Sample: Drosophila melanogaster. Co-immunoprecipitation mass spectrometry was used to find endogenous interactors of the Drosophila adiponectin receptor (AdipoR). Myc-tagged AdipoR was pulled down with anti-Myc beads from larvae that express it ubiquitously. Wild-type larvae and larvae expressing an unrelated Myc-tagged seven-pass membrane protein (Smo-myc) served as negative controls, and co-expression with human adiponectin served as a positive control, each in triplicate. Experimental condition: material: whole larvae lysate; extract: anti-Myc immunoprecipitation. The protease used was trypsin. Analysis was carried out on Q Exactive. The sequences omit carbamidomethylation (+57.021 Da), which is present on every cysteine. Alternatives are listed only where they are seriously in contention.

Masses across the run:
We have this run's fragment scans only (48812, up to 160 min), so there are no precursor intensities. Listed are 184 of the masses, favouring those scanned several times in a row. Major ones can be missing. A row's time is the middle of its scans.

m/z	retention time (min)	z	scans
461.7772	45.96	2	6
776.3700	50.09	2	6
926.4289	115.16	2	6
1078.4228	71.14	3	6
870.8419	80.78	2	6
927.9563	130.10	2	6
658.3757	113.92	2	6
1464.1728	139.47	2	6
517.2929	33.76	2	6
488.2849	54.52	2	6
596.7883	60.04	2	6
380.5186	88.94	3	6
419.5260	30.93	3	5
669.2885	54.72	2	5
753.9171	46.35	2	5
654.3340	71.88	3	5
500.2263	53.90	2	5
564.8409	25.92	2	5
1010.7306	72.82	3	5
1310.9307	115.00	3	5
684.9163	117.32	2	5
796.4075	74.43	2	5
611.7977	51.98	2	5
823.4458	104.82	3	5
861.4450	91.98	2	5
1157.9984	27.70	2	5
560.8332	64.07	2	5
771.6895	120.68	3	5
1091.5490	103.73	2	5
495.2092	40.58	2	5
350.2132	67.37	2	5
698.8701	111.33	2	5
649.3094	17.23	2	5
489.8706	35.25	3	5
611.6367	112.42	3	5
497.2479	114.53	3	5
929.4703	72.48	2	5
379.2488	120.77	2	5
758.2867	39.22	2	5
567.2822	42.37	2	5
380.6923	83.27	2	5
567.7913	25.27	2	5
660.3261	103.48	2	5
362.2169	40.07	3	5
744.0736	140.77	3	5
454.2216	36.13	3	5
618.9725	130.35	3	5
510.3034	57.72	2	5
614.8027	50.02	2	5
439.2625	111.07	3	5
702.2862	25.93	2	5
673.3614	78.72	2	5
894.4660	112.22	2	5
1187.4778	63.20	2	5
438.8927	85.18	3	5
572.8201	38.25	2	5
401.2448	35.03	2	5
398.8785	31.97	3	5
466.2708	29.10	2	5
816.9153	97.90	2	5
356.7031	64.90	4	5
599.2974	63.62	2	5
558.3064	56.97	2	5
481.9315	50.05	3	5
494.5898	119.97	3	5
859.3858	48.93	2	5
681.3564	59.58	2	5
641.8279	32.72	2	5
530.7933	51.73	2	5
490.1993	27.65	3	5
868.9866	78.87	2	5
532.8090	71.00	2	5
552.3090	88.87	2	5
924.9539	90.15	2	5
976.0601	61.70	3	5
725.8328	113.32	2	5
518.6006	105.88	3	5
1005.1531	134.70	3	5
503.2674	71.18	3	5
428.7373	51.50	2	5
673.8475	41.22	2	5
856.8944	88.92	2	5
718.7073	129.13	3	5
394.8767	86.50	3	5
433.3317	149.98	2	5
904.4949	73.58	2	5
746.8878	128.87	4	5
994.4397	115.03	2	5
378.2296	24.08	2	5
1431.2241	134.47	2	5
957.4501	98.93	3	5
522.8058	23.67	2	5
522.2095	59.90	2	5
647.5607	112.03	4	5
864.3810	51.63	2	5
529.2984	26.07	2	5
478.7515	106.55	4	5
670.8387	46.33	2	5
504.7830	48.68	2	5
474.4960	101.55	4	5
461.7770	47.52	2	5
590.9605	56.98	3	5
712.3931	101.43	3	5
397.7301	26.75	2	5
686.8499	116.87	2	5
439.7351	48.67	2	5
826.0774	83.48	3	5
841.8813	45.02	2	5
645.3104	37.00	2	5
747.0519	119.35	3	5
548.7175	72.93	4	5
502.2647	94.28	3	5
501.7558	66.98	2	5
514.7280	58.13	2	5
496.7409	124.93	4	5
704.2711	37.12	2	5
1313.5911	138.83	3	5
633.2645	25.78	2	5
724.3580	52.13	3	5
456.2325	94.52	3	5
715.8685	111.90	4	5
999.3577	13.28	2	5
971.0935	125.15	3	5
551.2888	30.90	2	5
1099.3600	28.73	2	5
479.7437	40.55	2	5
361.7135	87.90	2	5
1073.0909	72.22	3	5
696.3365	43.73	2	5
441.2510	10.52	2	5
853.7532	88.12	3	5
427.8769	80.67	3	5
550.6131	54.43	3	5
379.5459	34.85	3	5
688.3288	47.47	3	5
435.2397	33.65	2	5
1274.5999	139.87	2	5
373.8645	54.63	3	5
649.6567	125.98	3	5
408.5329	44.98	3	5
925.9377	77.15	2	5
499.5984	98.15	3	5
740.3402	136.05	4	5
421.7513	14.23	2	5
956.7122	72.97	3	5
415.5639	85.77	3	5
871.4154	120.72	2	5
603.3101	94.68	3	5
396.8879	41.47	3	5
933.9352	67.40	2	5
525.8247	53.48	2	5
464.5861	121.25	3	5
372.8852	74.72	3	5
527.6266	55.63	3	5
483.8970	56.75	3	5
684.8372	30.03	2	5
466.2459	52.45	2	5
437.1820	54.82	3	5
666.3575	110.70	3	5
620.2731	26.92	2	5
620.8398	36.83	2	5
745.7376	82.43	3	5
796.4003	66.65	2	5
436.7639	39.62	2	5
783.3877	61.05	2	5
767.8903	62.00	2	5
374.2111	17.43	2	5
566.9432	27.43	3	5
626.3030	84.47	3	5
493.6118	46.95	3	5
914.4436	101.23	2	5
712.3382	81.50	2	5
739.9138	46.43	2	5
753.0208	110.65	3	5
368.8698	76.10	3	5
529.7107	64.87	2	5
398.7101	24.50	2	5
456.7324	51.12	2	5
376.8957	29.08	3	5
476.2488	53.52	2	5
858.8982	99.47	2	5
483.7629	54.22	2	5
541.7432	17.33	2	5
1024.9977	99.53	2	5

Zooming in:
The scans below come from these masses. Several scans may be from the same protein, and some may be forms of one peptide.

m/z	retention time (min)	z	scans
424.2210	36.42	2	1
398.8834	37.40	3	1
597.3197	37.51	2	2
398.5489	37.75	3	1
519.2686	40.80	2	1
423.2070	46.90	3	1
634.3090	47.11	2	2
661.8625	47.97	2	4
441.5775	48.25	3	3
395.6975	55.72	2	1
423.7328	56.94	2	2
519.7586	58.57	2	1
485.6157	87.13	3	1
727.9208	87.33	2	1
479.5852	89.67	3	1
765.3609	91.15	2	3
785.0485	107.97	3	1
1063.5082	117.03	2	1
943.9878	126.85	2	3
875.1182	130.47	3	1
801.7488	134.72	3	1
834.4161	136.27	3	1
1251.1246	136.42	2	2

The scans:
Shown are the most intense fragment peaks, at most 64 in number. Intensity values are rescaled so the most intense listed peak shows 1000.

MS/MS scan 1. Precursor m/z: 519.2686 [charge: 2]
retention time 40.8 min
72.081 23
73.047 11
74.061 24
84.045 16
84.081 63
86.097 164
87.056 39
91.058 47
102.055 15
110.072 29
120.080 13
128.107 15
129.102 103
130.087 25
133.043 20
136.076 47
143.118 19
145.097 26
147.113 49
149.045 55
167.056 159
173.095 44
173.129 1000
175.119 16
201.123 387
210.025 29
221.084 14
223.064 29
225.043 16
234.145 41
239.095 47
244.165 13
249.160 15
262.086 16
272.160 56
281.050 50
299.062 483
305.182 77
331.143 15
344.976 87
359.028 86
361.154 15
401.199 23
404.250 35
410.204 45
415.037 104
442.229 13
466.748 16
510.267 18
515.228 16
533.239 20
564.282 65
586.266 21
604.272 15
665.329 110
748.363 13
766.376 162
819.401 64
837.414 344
Best candidate: SLATTCVASK (0.99)
Source protein: Fatty acid synthase (FASN1, B7Z001)
Peak annotations: immonium V 72.081, immonium T 74.061, immonium K-NH3 84.081, immonium L/I 86.097, y1-H2O 129.102, y1-NH3 130.087, immonium C(cam) 133.043, y1 147.113, a2 173.129, b2 201.123, y2 234.145, a3 244.165, internal TC 262.086, b3 272.160, y3 305.182, internal CVA 331.143, internal TCV 361.154, y4 404.250, y8-H2O++ 410.204, y9-H2O++ 466.748, p-H2O++ 510.267, y5 564.282, y6 665.329, y7-H2O 748.363, y7 766.376, y8-H2O 819.401, y8 837.414

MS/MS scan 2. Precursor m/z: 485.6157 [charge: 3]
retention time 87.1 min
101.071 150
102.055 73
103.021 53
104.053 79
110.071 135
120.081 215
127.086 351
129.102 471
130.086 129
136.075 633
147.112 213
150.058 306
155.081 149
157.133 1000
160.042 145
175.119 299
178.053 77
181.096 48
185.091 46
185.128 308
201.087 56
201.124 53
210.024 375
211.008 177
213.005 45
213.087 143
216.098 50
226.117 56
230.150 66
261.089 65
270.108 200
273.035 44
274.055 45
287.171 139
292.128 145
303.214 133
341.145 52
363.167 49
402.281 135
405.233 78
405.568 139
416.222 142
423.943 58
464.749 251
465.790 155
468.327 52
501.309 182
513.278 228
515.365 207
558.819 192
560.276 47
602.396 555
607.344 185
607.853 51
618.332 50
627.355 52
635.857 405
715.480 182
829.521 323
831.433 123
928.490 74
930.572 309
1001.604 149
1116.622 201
Best candidate: ALGPDATNLSLVKR (0.99)
Source protein: Fatty acid synthase (FASN1, B7Z001)
Peak annotations: internal GP-CO 127.086, internal GP 155.081, a2 157.133, y1 175.119, internal PD-CO 185.091, b2 185.128, internal LS 201.124, internal PD 213.087, internal TN 216.098, internal GPD 270.108, y2 303.214, internal GPDA 341.145, y3 402.281, y11+++ 405.233, y8++ 465.790, y9++ 501.309, y4 515.365, y10++ 558.819, y5 602.396, y11++ 607.344, y12++ 635.857, y6 715.480, y7 829.521, y8 930.572, y9 1001.604, y10 1116.622

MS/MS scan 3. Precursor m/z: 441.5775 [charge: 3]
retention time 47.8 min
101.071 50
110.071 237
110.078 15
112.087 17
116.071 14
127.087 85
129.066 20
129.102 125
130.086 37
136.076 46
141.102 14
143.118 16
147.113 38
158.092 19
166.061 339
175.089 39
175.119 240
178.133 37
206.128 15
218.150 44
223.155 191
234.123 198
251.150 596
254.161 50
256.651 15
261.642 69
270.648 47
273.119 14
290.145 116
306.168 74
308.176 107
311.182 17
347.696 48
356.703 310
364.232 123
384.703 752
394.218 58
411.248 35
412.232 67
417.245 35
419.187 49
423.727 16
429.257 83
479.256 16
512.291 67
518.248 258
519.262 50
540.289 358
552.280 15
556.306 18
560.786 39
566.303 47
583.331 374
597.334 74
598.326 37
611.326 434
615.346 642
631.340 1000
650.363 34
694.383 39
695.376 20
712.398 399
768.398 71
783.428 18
Best candidate: RPGTQAPPTLER (0.99)
Source protein: Fatty acid synthase (FASN1, B7Z001)
Peak annotations: immonium Q 101.071, immonium R-NH3 112.087, y1-NH3 158.092, y1 175.119, b2 254.161, b5-H2O++ 261.642, b5++ 270.648, b6++ 306.168, y5++ 308.176, b3 311.182, y6-H2O++ 347.696, y6++ 356.703, b4-H2O 394.218, b4 412.232, y3 417.245, a5 512.291, b5 540.289, internal PGTQAP 552.280, a6 583.331, y5-H2O 597.334, b6 611.326, y5 615.346, y6-H2O 694.383, y6-NH3 695.376, y6 712.398, y7 783.428
Likely also present: IHLVEDR/2 at m/z 441.25, with b2 251.150, y2 290.145, b3 364.232, y3 419.187, y5 631.340, y6 768.398

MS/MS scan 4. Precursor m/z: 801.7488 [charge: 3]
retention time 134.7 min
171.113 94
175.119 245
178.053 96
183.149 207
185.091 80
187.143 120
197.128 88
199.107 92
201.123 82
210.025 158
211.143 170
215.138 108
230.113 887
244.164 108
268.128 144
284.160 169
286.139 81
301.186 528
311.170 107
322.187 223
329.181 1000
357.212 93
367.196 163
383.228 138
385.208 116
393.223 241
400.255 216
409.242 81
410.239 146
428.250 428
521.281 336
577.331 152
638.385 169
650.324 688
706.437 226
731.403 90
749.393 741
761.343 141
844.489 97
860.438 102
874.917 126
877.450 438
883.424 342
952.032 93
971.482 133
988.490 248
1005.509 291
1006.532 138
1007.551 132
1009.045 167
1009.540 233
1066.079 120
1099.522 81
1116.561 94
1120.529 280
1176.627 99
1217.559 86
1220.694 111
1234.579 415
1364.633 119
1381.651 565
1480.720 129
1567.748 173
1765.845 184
Best candidate: TGAVVPLPTSVFNDQQVEQAFR (0.99)
Source protein: Fatty acid synthase (FASN1, B7Z001)
Peak annotations: internal AV 171.113, y1 175.119, internal PL-CO 183.149, internal VP 197.128, internal PT 199.107, internal PL 211.143, b3 230.113, internal PTS-H2O 268.128, internal PTS 286.139, a4 301.186, b4-H2O 311.170, y2 322.187, b4 329.181, internal PTSV 385.208, y3 393.223, a5 400.255, internal PLPT 409.242, b5-H2O 410.239, b5 428.250, y4 521.281, b7 638.385, y5 650.324, y6 749.393, y15-NH3++ 874.917, y7 877.450, y15++ 883.424, y17++ 988.490, y8 1005.509, y9 1120.529, y10-NH3 1217.559, y10 1234.579, y11 1381.651, y12 1480.720, y13 1567.748, y15 1765.845

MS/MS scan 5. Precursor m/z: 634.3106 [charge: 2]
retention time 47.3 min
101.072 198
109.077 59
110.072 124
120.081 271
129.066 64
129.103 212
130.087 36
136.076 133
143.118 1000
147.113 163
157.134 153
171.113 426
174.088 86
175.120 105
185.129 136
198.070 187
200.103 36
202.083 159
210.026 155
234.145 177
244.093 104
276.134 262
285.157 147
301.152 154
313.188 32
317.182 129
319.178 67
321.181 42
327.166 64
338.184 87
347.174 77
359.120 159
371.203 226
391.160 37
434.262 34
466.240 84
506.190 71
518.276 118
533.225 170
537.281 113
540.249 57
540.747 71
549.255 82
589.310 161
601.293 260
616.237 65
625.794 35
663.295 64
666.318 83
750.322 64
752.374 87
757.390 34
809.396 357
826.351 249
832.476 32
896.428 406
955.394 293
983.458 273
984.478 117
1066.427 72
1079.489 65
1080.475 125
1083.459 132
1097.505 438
Best candidate: AVNSSGYAFHSK (0.90)
Source protein: Fatty acid synthase (FASN1, B7Z001)
Peak annotations: immonium H 110.072, immonium F 120.081, y1-H2O 129.103, y1-NH3 130.087, immonium Y 136.076, a2 143.118, y1 147.113, b2 171.113, internal NS-CO 174.088, internal NS 202.083, y2 234.145, b3 285.157, internal VNS 301.152, y3 371.203, y4 518.276, y10-H2O++ 540.249, y10-NH3++ 540.747, y10++ 549.255, y5 589.310, p-NH3++ 625.794, y6 752.374, y7 809.396, y8 896.428, y9 983.458, y10-H2O 1079.489, y10-NH3 1080.475, y10 1097.505
Likely also present: LAQECEAQYR/2 at m/z 634.29, with y1 175.120, b2 185.129, b3 313.188, y2 338.184, y3 466.240, y4 537.281, y5 666.318, y6 826.351, y7 955.394, y8 1083.459

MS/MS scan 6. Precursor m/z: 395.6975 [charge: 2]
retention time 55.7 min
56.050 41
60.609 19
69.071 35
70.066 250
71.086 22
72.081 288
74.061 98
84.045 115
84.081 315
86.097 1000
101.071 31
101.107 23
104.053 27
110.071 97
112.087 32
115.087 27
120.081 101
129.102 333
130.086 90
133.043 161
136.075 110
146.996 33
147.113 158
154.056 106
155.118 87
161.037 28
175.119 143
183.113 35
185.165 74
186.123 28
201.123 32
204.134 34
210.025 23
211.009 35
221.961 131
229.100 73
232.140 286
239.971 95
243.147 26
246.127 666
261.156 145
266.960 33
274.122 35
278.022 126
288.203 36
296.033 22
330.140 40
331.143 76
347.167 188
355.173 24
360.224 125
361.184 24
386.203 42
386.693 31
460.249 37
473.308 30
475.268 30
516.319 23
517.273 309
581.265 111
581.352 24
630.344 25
Best candidate: CLGLN[Deamidated]GR (0.98)
Source protein: Fatty acid synthase (FASN1, B7Z001)
Peak annotations: immonium L/I 86.097, immonium R-NH3 112.087, a1 133.043, y1 175.119, y2 232.140, a2 246.127, b2 274.122, y3-NH3 330.140, b3 331.143, y3 347.167, p-H2O++ 386.693, y4 460.249, y5 517.273

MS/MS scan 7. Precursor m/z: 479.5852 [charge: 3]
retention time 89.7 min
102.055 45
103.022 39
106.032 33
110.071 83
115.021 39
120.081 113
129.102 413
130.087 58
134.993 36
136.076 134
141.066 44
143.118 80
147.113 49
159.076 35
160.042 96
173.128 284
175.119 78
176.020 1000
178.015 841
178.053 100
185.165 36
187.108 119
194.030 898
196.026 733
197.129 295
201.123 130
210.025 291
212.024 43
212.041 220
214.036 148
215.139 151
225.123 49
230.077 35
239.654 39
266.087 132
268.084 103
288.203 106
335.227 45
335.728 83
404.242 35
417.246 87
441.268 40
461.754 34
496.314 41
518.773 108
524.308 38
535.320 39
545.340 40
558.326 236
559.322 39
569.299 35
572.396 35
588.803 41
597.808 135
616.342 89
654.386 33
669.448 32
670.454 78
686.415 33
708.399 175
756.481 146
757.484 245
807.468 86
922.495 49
Best candidate: ELGTNDVYKELR (0.99)
Source protein: Fatty acid synthase (FASN1, B7Z001)
Peak annotations: a1 102.055, immonium Y 136.076, y1 175.119, a2 215.139, b2-H2O 225.123, y2 288.203, y6++ 404.242, y3 417.246, y7++ 461.754, y8++ 518.773, y4 545.340, y9++ 569.299, y10-H2O++ 588.803, y10++ 597.808, y5 708.399, y6 807.468, y7 922.495

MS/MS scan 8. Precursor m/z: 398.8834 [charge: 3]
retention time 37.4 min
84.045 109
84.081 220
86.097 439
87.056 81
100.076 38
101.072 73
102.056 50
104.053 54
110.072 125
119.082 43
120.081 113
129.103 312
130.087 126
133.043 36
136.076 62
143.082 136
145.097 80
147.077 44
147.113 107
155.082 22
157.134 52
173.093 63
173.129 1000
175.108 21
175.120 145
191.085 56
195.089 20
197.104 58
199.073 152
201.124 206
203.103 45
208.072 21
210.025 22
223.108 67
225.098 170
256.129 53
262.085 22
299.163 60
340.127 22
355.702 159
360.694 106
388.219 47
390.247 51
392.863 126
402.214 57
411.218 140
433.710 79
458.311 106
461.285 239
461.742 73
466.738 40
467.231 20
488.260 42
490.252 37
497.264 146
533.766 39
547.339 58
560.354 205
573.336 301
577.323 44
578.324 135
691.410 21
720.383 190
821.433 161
Best candidate: SLATTCVASKR isolated at M+1 (0.99)
Source protein: Fatty acid synthase (FASN1, B7Z001)
Peak annotations: immonium K-NH3 84.081, immonium L/I 86.097, immonium C(cam) 133.043, internal AT-CO 145.097, internal AT-H2O 155.082, internal AT 173.093, a2 173.129, internal TT-CO 175.108, y1 175.120, b2 201.124, internal TT 203.103, internal TC 262.085, y6++ 360.694, y3 390.247, y7-H2O++ 402.214, y7++ 411.218, y4 461.285, y8++ 461.742, y9-H2O++ 488.260, y9++ 497.264, y5 560.354, y6 720.383, y7 821.433

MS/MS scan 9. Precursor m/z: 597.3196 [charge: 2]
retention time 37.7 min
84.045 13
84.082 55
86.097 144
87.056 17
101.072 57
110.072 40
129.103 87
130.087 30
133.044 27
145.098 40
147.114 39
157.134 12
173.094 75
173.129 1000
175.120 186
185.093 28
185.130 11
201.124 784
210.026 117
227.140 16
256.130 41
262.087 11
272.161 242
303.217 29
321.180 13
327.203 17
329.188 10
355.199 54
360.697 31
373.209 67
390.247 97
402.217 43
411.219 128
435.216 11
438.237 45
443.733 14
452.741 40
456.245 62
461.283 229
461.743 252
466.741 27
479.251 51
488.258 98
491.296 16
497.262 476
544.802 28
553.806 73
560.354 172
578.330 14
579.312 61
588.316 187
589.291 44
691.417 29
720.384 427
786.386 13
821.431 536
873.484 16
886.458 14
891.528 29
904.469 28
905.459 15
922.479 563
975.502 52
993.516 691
Against scan 1, this peptide measures about 156.10 Da heavier. Recurring here: scan 1's b2 and b3. Moved by the same mass: scan 1's y1 to 303.217 (y2 here), y2 to 390.247 (y3 here), y3 to 461.283 (y4 here), y4 to 560.354 (y5 here), y5 to 720.384 (y6 here).
Best candidate: SLATTCVASKR (0.99)
Source protein: Fatty acid synthase (FASN1, B7Z001)
Peak annotations: immonium K-NH3 84.082, immonium L/I 86.097, immonium C(cam) 133.044, internal AT-CO 145.098, internal LA-CO 157.134, internal AT 173.094, a2 173.129, y1 175.120, internal LA 185.130, b2 201.124, internal TC 262.087, b3 272.161, y2 303.217, b4-H2O 355.199, y6++ 360.697, b4 373.209, y3 390.247, y7-H2O++ 402.217, y7++ 411.219, y8-H2O++ 452.741, b5-H2O 456.245, y4 461.283, y8++ 461.743, y9-H2O++ 488.258, y9++ 497.262, y10-H2O++ 544.802, y10++ 553.806, y5 560.354, p-H2O++ 588.316, y6 720.384, b8-H2O 786.386, y7 821.431, y8-H2O 904.469, y8-NH3 905.459, y8 922.479, y9-H2O 975.502, y9 993.516

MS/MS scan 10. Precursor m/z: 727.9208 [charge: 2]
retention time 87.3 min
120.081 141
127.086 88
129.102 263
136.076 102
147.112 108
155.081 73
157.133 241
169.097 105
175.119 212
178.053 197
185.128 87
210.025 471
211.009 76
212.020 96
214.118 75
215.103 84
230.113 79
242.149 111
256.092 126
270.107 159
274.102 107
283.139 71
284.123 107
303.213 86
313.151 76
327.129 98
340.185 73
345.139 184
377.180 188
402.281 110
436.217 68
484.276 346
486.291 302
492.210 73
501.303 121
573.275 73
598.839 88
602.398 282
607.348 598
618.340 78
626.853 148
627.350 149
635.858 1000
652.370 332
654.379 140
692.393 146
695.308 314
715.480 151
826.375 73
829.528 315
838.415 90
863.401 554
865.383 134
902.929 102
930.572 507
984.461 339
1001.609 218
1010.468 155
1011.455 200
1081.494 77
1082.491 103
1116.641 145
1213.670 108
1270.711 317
The same neutral mass as scan 2, at another charge and at about the same time. Shared peaks include that scan's y6, y7, y8, y9, y9++, y10, y11++ and y12++.
Best candidate: ALGPDATNLSLVKR (0.99)
Source protein: Fatty acid synthase (FASN1, B7Z001)
Peak annotations: internal GP-CO 127.086, internal GP 155.081, a2 157.133, y1 175.119, b2 185.128, b3 242.149, internal GPD 270.107, internal PDA 284.123, y2 303.213, y3 402.281, b5-H2O 436.217, y9++ 501.303, y11-NH3++ 598.839, y5 602.398, y11++ 607.348, y12-H2O++ 626.853, y12-NH3++ 627.350, y12++ 635.858, y13++ 692.393, y6 715.480, y7 829.528, y8 930.572, y9 1001.609, y10 1116.641, y12 1270.711

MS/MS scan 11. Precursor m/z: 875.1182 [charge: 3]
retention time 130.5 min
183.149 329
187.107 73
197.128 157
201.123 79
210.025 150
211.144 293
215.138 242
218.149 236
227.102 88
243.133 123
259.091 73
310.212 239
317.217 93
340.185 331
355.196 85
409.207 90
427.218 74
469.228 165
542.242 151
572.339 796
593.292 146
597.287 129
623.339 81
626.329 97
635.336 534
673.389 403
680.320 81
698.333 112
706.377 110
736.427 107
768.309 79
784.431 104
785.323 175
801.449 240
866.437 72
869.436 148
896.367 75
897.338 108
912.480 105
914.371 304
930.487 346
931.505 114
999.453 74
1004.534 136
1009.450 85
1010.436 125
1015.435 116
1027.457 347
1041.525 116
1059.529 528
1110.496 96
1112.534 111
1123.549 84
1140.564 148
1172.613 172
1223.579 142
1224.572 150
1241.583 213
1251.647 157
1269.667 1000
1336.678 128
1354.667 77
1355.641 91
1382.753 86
Best candidate: ITIPESIDNEELPLEEQTPSAVAK (0.99)
Source protein: Fatty acid synthase (FASN1, B7Z001)
Peak annotations: internal IP-CO 183.149, b2-H2O 197.128, y2-NH3 201.123, internal IP 211.144, b2 215.138, y2 218.149, internal PE 227.102, internal EL 243.133, internal EE 259.091, b3-H2O 310.212, y3 317.217, internal IPE 340.185, internal PSAV 355.196, internal IPES 427.218, internal EELP 469.228, internal PESID 542.242, y6 572.339, internal PLEEQ 597.287, b6-H2O 623.339, y12-H2O++ 626.329, y12++ 635.336, y7 673.389, internal PLEEQT 698.333, b7-H2O 736.427, y8 801.449, p-NH3+++ 869.436, y9-H2O 912.480, y9 930.487, y10-H2O 1041.525, y10 1059.529, y11 1172.613, b11-H2O 1223.579, b11-H2O M+1 1224.572, b11 1241.583, y12-H2O 1251.647, y12 1269.667, b12 1354.667, y13 1382.753

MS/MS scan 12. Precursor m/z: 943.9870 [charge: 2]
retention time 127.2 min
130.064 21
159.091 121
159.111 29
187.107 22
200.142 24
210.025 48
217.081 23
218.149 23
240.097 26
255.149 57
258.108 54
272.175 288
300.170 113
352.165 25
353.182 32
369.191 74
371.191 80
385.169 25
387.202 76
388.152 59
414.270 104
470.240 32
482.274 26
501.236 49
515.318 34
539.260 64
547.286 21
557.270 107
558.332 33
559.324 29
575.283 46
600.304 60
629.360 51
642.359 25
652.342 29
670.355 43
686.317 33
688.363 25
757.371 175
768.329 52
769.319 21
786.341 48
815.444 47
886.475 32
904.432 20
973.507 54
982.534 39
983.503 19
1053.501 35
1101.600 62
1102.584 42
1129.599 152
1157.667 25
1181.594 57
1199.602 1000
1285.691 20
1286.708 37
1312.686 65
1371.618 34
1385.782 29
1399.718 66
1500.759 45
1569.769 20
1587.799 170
Best candidate: WISTSIPESAWNTPVAK (0.99)
Source protein: Fatty acid synthase (FASN1, B7Z001)
Peak annotations: immonium W 159.091, internal ES 217.081, y2 218.149, a2 272.175, b2 300.170, b3-H2O 369.191, internal PESA 385.169, b3 387.202, y4 414.270, b4-H2O 470.240, y5 515.318, a5 547.286, b5-H2O 557.270, b5 575.283, y11++ 600.304, y6 629.360, b6-H2O 670.355, b6 688.363, y7 815.444, y8 886.475, y9 973.507, y11-H2O 1181.594, y11 1199.602, y12 1312.686, y13 1399.718, y14 1500.759, y15 1587.799

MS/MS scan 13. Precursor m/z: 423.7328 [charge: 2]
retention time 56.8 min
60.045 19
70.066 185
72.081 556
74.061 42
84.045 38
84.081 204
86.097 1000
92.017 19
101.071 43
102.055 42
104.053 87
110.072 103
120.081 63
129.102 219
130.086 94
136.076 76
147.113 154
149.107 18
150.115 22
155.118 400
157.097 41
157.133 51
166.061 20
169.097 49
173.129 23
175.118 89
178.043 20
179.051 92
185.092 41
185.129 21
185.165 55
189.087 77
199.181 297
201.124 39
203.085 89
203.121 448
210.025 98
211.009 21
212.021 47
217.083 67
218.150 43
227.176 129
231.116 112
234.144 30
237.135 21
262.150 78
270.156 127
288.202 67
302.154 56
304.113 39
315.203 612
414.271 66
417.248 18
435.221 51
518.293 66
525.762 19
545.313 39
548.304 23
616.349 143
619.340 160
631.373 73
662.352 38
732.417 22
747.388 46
Best candidate: VMAMVPAK (0.99)
Source protein: Fatty acid synthase (FASN1, B7Z001)
Peak annotations: immonium P 70.066, immonium V 72.081, immonium K-NH3 84.081, immonium M 104.053, y1-H2O 129.102, y1-NH3 130.086, y1 147.113, y2-NH3 201.124, a2 203.121, y2 218.150, b2 231.116, b3 302.154, y3 315.203, y4 414.271, y5 545.313, y6 616.349, y7 747.388

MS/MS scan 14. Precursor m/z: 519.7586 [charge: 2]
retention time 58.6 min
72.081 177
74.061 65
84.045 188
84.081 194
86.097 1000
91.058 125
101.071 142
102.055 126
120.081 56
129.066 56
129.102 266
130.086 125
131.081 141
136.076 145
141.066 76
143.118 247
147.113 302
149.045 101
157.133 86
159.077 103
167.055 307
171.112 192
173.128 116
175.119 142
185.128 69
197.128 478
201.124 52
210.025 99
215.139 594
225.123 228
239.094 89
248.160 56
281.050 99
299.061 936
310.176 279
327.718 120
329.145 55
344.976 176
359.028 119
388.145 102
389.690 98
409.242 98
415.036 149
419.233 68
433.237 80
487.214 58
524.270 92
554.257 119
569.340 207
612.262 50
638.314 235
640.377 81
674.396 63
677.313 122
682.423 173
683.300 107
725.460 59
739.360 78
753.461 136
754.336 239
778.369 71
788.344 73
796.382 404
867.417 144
Against scan 7, the neutral mass is about 398.23 Da lighter. Moved by the same mass: scan 7's y4 to 147.113 (y1 here), y5 to 310.176 (y2 here), y6 to 409.242 (y3 here), y7 to 524.270 (y4 here).
Best candidate: ELGTNDVYK (0.99)
Source protein: Fatty acid synthase (FASN1, B7Z001)
Peak annotations: immonium V 72.081, immonium T 74.061, immonium E-H2O 84.045, immonium K-NH3 84.081, immonium L/I 86.097, a1 102.055, y1-H2O 129.102, y1-NH3 130.086, immonium Y 136.076, y1 147.113, a2 215.139, b2-H2O 225.123, y2 310.176, internal NDV 329.145, internal GTND 388.145, y7-H2O++ 389.690, y3 409.242, y4 524.270, b6-H2O 612.262, y5 638.314, y6 739.360, y7-H2O 778.369, y7 796.382
Likely also present: LIRGELAQDEANTK/3 at m/z 519.95, with y2 248.160, y4 433.237, b5 569.340, y6 677.313, b6 682.423, b7 753.461

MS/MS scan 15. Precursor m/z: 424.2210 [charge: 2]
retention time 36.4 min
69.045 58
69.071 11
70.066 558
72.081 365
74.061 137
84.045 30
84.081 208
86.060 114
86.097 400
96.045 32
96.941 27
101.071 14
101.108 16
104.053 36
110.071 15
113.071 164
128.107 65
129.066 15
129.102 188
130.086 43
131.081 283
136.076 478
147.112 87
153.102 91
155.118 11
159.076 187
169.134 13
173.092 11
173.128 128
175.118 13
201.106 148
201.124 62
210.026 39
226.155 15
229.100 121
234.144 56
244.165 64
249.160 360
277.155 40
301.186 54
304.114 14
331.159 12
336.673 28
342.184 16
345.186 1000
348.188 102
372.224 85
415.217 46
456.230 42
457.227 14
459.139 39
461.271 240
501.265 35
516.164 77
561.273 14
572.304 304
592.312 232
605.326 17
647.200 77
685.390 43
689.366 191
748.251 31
Best candidate: GTPMLNSK (0.99)
Source protein: Fatty acid synthase (FASN1, B7Z001)
Peak annotations: immonium P 70.066, immonium T 74.061, immonium K-NH3 84.081, immonium L/I 86.097, immonium K 101.108, immonium M 104.053, y1-H2O 129.102, y1-NH3 130.086, a2 131.081, y1 147.112, b2 159.076, internal PM-CO 201.106, internal PM 229.100, y2 234.144, y3-NH3 331.159, y6-NH3++ 336.673, internal PML 342.184, y6++ 345.186, y3 348.188, p-H2O++ 415.217, internal PMLN 456.230, y4 461.271, y5 592.312, y6 689.366

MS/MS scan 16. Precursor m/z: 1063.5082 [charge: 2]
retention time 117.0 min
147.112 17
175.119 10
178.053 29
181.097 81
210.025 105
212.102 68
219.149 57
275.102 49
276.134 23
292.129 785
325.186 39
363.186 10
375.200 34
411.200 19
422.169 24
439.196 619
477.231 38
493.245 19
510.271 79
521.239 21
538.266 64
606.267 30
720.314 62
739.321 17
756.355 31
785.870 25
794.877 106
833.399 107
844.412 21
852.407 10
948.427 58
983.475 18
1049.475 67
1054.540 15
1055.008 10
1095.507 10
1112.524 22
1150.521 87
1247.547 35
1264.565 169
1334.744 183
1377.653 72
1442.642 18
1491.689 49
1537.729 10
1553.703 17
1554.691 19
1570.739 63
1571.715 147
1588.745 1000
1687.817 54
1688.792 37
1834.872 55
Best candidate: YQFVPNINTTDLNENSEK (0.99)
Source protein: Fatty acid synthase (FASN1, B7Z001)
Peak annotations: y1 147.112, internal PN 212.102, b2-NH3 275.102, internal QF 276.134, b2 292.129, internal PNI 325.186, y3 363.186, internal QFV 375.200, a3 411.200, b3-NH3 422.169, b3 439.196, y4 477.231, a4 510.271, b4-NH3 521.239, b4 538.266, y5 606.267, y6 720.314, y14-H2O++ 785.870, y14++ 794.877, y7 833.399, y15++ 844.412, y8 948.427, y9 1049.475, y10 1150.521, y11-NH3 1247.547, y11 1264.565, y12 1377.653, y13 1491.689, y14-H2O 1570.739, y14-NH3 1571.715, y14 1588.745, y15 1687.817, y16 1834.872

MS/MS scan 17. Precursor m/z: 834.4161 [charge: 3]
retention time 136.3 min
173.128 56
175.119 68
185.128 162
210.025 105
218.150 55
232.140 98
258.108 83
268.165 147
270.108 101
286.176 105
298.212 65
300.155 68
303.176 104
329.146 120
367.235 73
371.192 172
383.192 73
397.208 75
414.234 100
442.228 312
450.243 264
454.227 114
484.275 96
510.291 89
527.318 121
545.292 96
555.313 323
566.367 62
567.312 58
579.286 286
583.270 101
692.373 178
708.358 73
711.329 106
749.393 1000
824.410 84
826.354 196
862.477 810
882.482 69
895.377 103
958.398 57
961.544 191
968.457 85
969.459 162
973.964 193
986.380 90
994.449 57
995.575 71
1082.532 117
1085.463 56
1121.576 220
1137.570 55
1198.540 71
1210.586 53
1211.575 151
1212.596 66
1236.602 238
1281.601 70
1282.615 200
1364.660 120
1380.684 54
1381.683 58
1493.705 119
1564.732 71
Best candidate: LAADALPGDLAEQDCVLGLEFAGR (0.99)
Source protein: Fatty acid synthase (FASN1, B7Z001)
Peak annotations: y1 175.119, b2 185.128, y2 232.140, internal EQ 258.108, internal LPG 268.165, internal PGD 270.108, internal DAL 300.155, y3 303.176, internal AEQ 329.146, b4 371.192, internal LPGD 383.192, internal DALP 397.208, a5 414.234, b5 442.228, y4 450.243, internal PGDLA 454.227, a6 527.318, b6 555.313, y5 579.286, internal PGDLAE 583.270, y6 692.373, y7 749.393, b9 824.410, y8 862.477, y9 961.544, y18++ 973.964, y10 1121.576, b12 1137.570, y11 1236.602, y12 1364.660, y13 1493.705, y14 1564.732

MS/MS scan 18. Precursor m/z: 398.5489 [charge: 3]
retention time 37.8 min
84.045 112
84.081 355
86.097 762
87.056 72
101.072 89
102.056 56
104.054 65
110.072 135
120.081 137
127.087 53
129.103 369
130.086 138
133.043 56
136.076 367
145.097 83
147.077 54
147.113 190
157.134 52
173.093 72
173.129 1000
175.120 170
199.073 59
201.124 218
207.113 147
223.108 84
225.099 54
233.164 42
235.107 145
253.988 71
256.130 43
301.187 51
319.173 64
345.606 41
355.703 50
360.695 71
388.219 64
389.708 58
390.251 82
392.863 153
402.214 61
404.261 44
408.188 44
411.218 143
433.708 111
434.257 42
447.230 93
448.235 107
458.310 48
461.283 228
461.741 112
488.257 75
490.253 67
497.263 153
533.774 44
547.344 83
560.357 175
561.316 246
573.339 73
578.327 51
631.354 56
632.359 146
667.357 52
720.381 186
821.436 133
Same neutral mass as scan 9, at another charge and at about the same time. Shared peaks include scan 9's y4, y5, y6, y6++, y7, y7++, y8++ and y9++.
Best candidate: SLATTCVASKR (0.99)
Source protein: Fatty acid synthase (FASN1, B7Z001)
Peak annotations: immonium K-NH3 84.081, immonium L/I 86.097, immonium C(cam) 133.043, internal AT-CO 145.097, internal AT 173.093, a2 173.129, y1 175.120, b2 201.124, y6++ 360.695, y3 390.251, y7-H2O++ 402.214, y7++ 411.218, y4 461.283, y8++ 461.741, y9-H2O++ 488.257, y9++ 497.263, y5 560.357, y6 720.381, y7 821.436

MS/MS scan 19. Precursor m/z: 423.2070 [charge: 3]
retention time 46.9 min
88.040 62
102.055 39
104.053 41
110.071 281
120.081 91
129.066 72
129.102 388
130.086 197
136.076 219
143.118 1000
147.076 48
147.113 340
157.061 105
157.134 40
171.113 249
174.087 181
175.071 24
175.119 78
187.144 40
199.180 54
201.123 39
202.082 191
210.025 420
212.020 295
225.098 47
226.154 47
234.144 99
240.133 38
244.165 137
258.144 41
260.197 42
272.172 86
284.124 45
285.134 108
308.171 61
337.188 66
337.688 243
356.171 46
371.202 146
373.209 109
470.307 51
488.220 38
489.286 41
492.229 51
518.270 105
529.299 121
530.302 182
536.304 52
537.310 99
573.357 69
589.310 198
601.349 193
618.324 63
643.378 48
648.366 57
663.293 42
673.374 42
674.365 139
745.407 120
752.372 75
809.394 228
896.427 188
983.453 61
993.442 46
The same neutral mass as scan 5, at another charge and at about the same time. Shared peaks include scan 5's y2, y3, y4, y5, y6, y7, y8 and y9.
Best candidate: AVNSSGYAFHSK (0.99)
Source protein: Fatty acid synthase (FASN1, B7Z001)
Peak annotations: immonium H 110.071, immonium F 120.081, y1-H2O 129.102, y1-NH3 130.086, immonium Y 136.076, a2 143.118, internal SS-CO 147.076, y1 147.113, internal SS-H2O 157.061, b2 171.113, internal NS-CO 174.087, internal SS 175.071, internal NS 202.082, internal HS 225.098, y2 234.144, internal FH 285.134, internal AFH 356.171, y3 371.202, y9++ 492.229, y4 518.270, y5 589.310, y6 752.372, y7 809.394, y8 896.427, y9 983.453

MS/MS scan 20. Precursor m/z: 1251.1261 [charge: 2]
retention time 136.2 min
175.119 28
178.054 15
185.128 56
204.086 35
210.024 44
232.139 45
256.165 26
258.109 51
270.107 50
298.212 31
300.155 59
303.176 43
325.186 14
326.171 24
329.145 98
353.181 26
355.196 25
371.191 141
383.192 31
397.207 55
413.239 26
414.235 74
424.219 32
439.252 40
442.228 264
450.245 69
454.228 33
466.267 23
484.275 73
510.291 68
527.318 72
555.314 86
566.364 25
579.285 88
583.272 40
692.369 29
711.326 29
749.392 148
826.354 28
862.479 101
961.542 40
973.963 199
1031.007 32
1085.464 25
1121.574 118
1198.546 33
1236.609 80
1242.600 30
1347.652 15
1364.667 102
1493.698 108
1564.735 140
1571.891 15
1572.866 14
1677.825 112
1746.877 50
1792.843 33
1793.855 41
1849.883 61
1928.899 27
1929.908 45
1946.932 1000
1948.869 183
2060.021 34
Same neutral mass as scan 17, at another charge and at about the same time. Shared peaks include that scan's y8, y9, y10, y11, y12, y13, y14 and y18++.
Best candidate: LAADALPGDLAEQDCVLGLEFAGR (0.99)
Source protein: Fatty acid synthase (FASN1, B7Z001)
Peak annotations: y1 175.119, b2 185.128, y2 232.139, b3 256.165, internal EQ 258.109, internal PGD 270.107, internal DAL 300.155, y3 303.176, internal AEQ 329.145, b4-H2O 353.181, b4 371.191, internal LPGD 383.192, internal DALP 397.207, internal LGLE 413.239, a5 414.235, b5-H2O 424.219, b5 442.228, y4 450.245, internal PGDLA 454.228, a6 527.318, b6 555.314, y5 579.285, internal PGDLAE 583.272, y6 692.369, y7 749.392, y8 862.479, y9 961.542, y18++ 973.963, y10 1121.574, y11 1236.609, p-NH3++ 1242.600, y12-NH3 1347.652, y12 1364.667, y13 1493.698, y14 1564.735, y15 1677.825, y16 1792.843, y16 M+1 1793.855, y17 1849.883, y18-H2O 1928.899, y18-NH3 1929.908, y18 1946.932, y19 2060.021

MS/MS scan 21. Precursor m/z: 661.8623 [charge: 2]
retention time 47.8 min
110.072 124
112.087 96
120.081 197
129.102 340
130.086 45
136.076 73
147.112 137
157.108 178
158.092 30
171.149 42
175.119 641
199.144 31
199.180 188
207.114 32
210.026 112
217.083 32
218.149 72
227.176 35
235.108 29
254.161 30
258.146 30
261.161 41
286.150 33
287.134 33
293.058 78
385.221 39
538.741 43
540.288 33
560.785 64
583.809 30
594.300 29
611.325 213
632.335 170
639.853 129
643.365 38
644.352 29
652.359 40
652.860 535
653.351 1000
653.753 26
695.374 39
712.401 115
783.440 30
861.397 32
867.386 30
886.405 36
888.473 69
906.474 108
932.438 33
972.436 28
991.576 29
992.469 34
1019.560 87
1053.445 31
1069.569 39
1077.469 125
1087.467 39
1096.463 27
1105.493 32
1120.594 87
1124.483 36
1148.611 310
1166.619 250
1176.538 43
The same neutral mass as scan 3, at another charge and at about the same time. Shared peaks include scan 3's b2, b5, b6, y1, y6 and y7.
Best candidate: RPGTQAPPTLER (0.99)
Source protein: Fatty acid synthase (FASN1, B7Z001)
Peak annotations: immonium R-NH3 112.087, y1-H2O 157.108, y1-NH3 158.092, y1 175.119, b2 254.161, y2-H2O 286.150, y2-NH3 287.134, b5 540.288, y11++ 583.809, b6-NH3 594.300, b6 611.325, p-H2O++ 652.860, p-NH3++ 653.351, y6-NH3 695.374, y6 712.401, y7 783.440, b9-H2O 888.473, b9 906.474, b10 1019.560, y10 1069.569, b11 1148.611, y11 1166.619

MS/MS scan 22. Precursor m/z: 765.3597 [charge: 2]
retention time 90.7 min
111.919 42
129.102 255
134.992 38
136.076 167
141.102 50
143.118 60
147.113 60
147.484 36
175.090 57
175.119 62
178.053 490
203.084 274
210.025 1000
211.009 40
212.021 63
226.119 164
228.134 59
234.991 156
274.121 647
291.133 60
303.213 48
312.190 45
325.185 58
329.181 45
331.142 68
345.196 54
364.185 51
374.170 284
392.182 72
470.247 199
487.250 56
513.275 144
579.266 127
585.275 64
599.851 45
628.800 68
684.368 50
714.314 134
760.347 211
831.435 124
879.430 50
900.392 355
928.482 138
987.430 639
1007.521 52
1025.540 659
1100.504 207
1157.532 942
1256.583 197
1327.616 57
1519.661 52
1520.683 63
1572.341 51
Best candidate: MAAVGLSWEDAHSR (0.99)
Source protein: Fatty acid synthase (FASN1, B7Z001)
Peak annotations: a2 175.090, y1 175.119, b2 203.084, internal AVG 228.134, b3 274.121, y4 470.247, y10++ 579.266, y5 585.275, y11++ 628.800, y6 714.314, y7 900.392, y8 987.430, y9 1100.504, y10 1157.532, y11 1256.583, y12 1327.616

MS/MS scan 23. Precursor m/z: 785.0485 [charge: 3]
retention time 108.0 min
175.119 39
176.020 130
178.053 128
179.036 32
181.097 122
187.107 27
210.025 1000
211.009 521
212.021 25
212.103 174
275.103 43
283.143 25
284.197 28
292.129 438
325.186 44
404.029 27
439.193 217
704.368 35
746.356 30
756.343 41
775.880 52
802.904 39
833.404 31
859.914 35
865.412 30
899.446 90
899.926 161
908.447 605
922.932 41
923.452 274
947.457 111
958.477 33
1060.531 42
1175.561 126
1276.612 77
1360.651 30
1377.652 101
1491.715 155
Relative to scan 16, this peptide measures about 227.12 Da heavier. Recurring here: that scan's b2 and b3. Moved by the same mass: that scan's y4 to 704.368 (y6 here), y5 to 833.404 (y7 here), y6 to 947.457 (y8 here), y7 to 1060.531 (y9 here), y8 to 1175.561 (y10 here).
Best candidate: YQFVPNINTTDLNENSEKAR (0.99)
Source protein: Fatty acid synthase (FASN1, B7Z001)
Peak annotations: y1 175.119, internal PN 212.103, b2-NH3 275.103, b2 292.129, internal PNI 325.186, b3 439.193, y6 704.368, y13++ 746.356, y14++ 802.904, y7 833.404, y15++ 859.914, y16-H2O++ 899.446, y16-NH3++ 899.926, y16++ 908.447, y8 947.457, b8-H2O 958.477, y9 1060.531, y10 1175.561, y11 1276.612, y12-NH3 1360.651, y12 1377.652, y13 1491.715

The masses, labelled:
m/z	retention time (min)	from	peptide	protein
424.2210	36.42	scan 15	GTPMLNSK	FASN1
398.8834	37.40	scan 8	SLATTCVASKR isolated at M+1	FASN1
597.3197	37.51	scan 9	SLATTCVASKR	FASN1
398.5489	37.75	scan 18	SLATTCVASKR	FASN1
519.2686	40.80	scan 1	SLATTCVASK	FASN1
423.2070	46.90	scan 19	AVNSSGYAFHSK	FASN1
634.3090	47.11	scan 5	AVNSSGYAFHSK	FASN1
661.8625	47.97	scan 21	RPGTQAPPTLER	FASN1
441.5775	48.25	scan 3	RPGTQAPPTLER	FASN1
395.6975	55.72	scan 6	CLGLN[Deamidated]GR	FASN1
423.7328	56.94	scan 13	VMAMVPAK	FASN1
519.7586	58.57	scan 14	ELGTNDVYK	FASN1
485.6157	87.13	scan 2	ALGPDATNLSLVKR	FASN1
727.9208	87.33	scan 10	ALGPDATNLSLVKR	FASN1
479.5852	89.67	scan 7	ELGTNDVYKELR	FASN1
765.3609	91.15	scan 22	MAAVGLSWEDAHSR	FASN1
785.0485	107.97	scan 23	YQFVPNINTTDLNENSEKAR	FASN1
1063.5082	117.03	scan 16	YQFVPNINTTDLNENSEK	FASN1
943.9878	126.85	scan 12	WISTSIPESAWNTPVAK	FASN1
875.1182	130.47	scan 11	ITIPESIDNEELPLEEQTPSAVAK	FASN1
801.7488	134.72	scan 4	TGAVVPLPTSVFNDQQVEQAFR	FASN1
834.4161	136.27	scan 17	LAADALPGDLAEQDCVLGLEFAGR	FASN1
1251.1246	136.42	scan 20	LAADALPGDLAEQDCVLGLEFAGR	FASN1

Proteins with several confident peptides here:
- Scans 1, 2, 3, 4, 5, 6, 7, 8, 9, 10, 11, 12, 13, 14, 15, 16, 17, 18, 19, 20, 21, 22 and 23: 17 peptides of Fatty acid synthase (FASN1, B7Z001). These scans cover residues 760-773, 814-825, 852-868, 914-927, 966-973, 1093-1128, 1241-1272, 1612-1635, 1642-1660, 1788-1794 and 1849-1870 of its 2540 residues.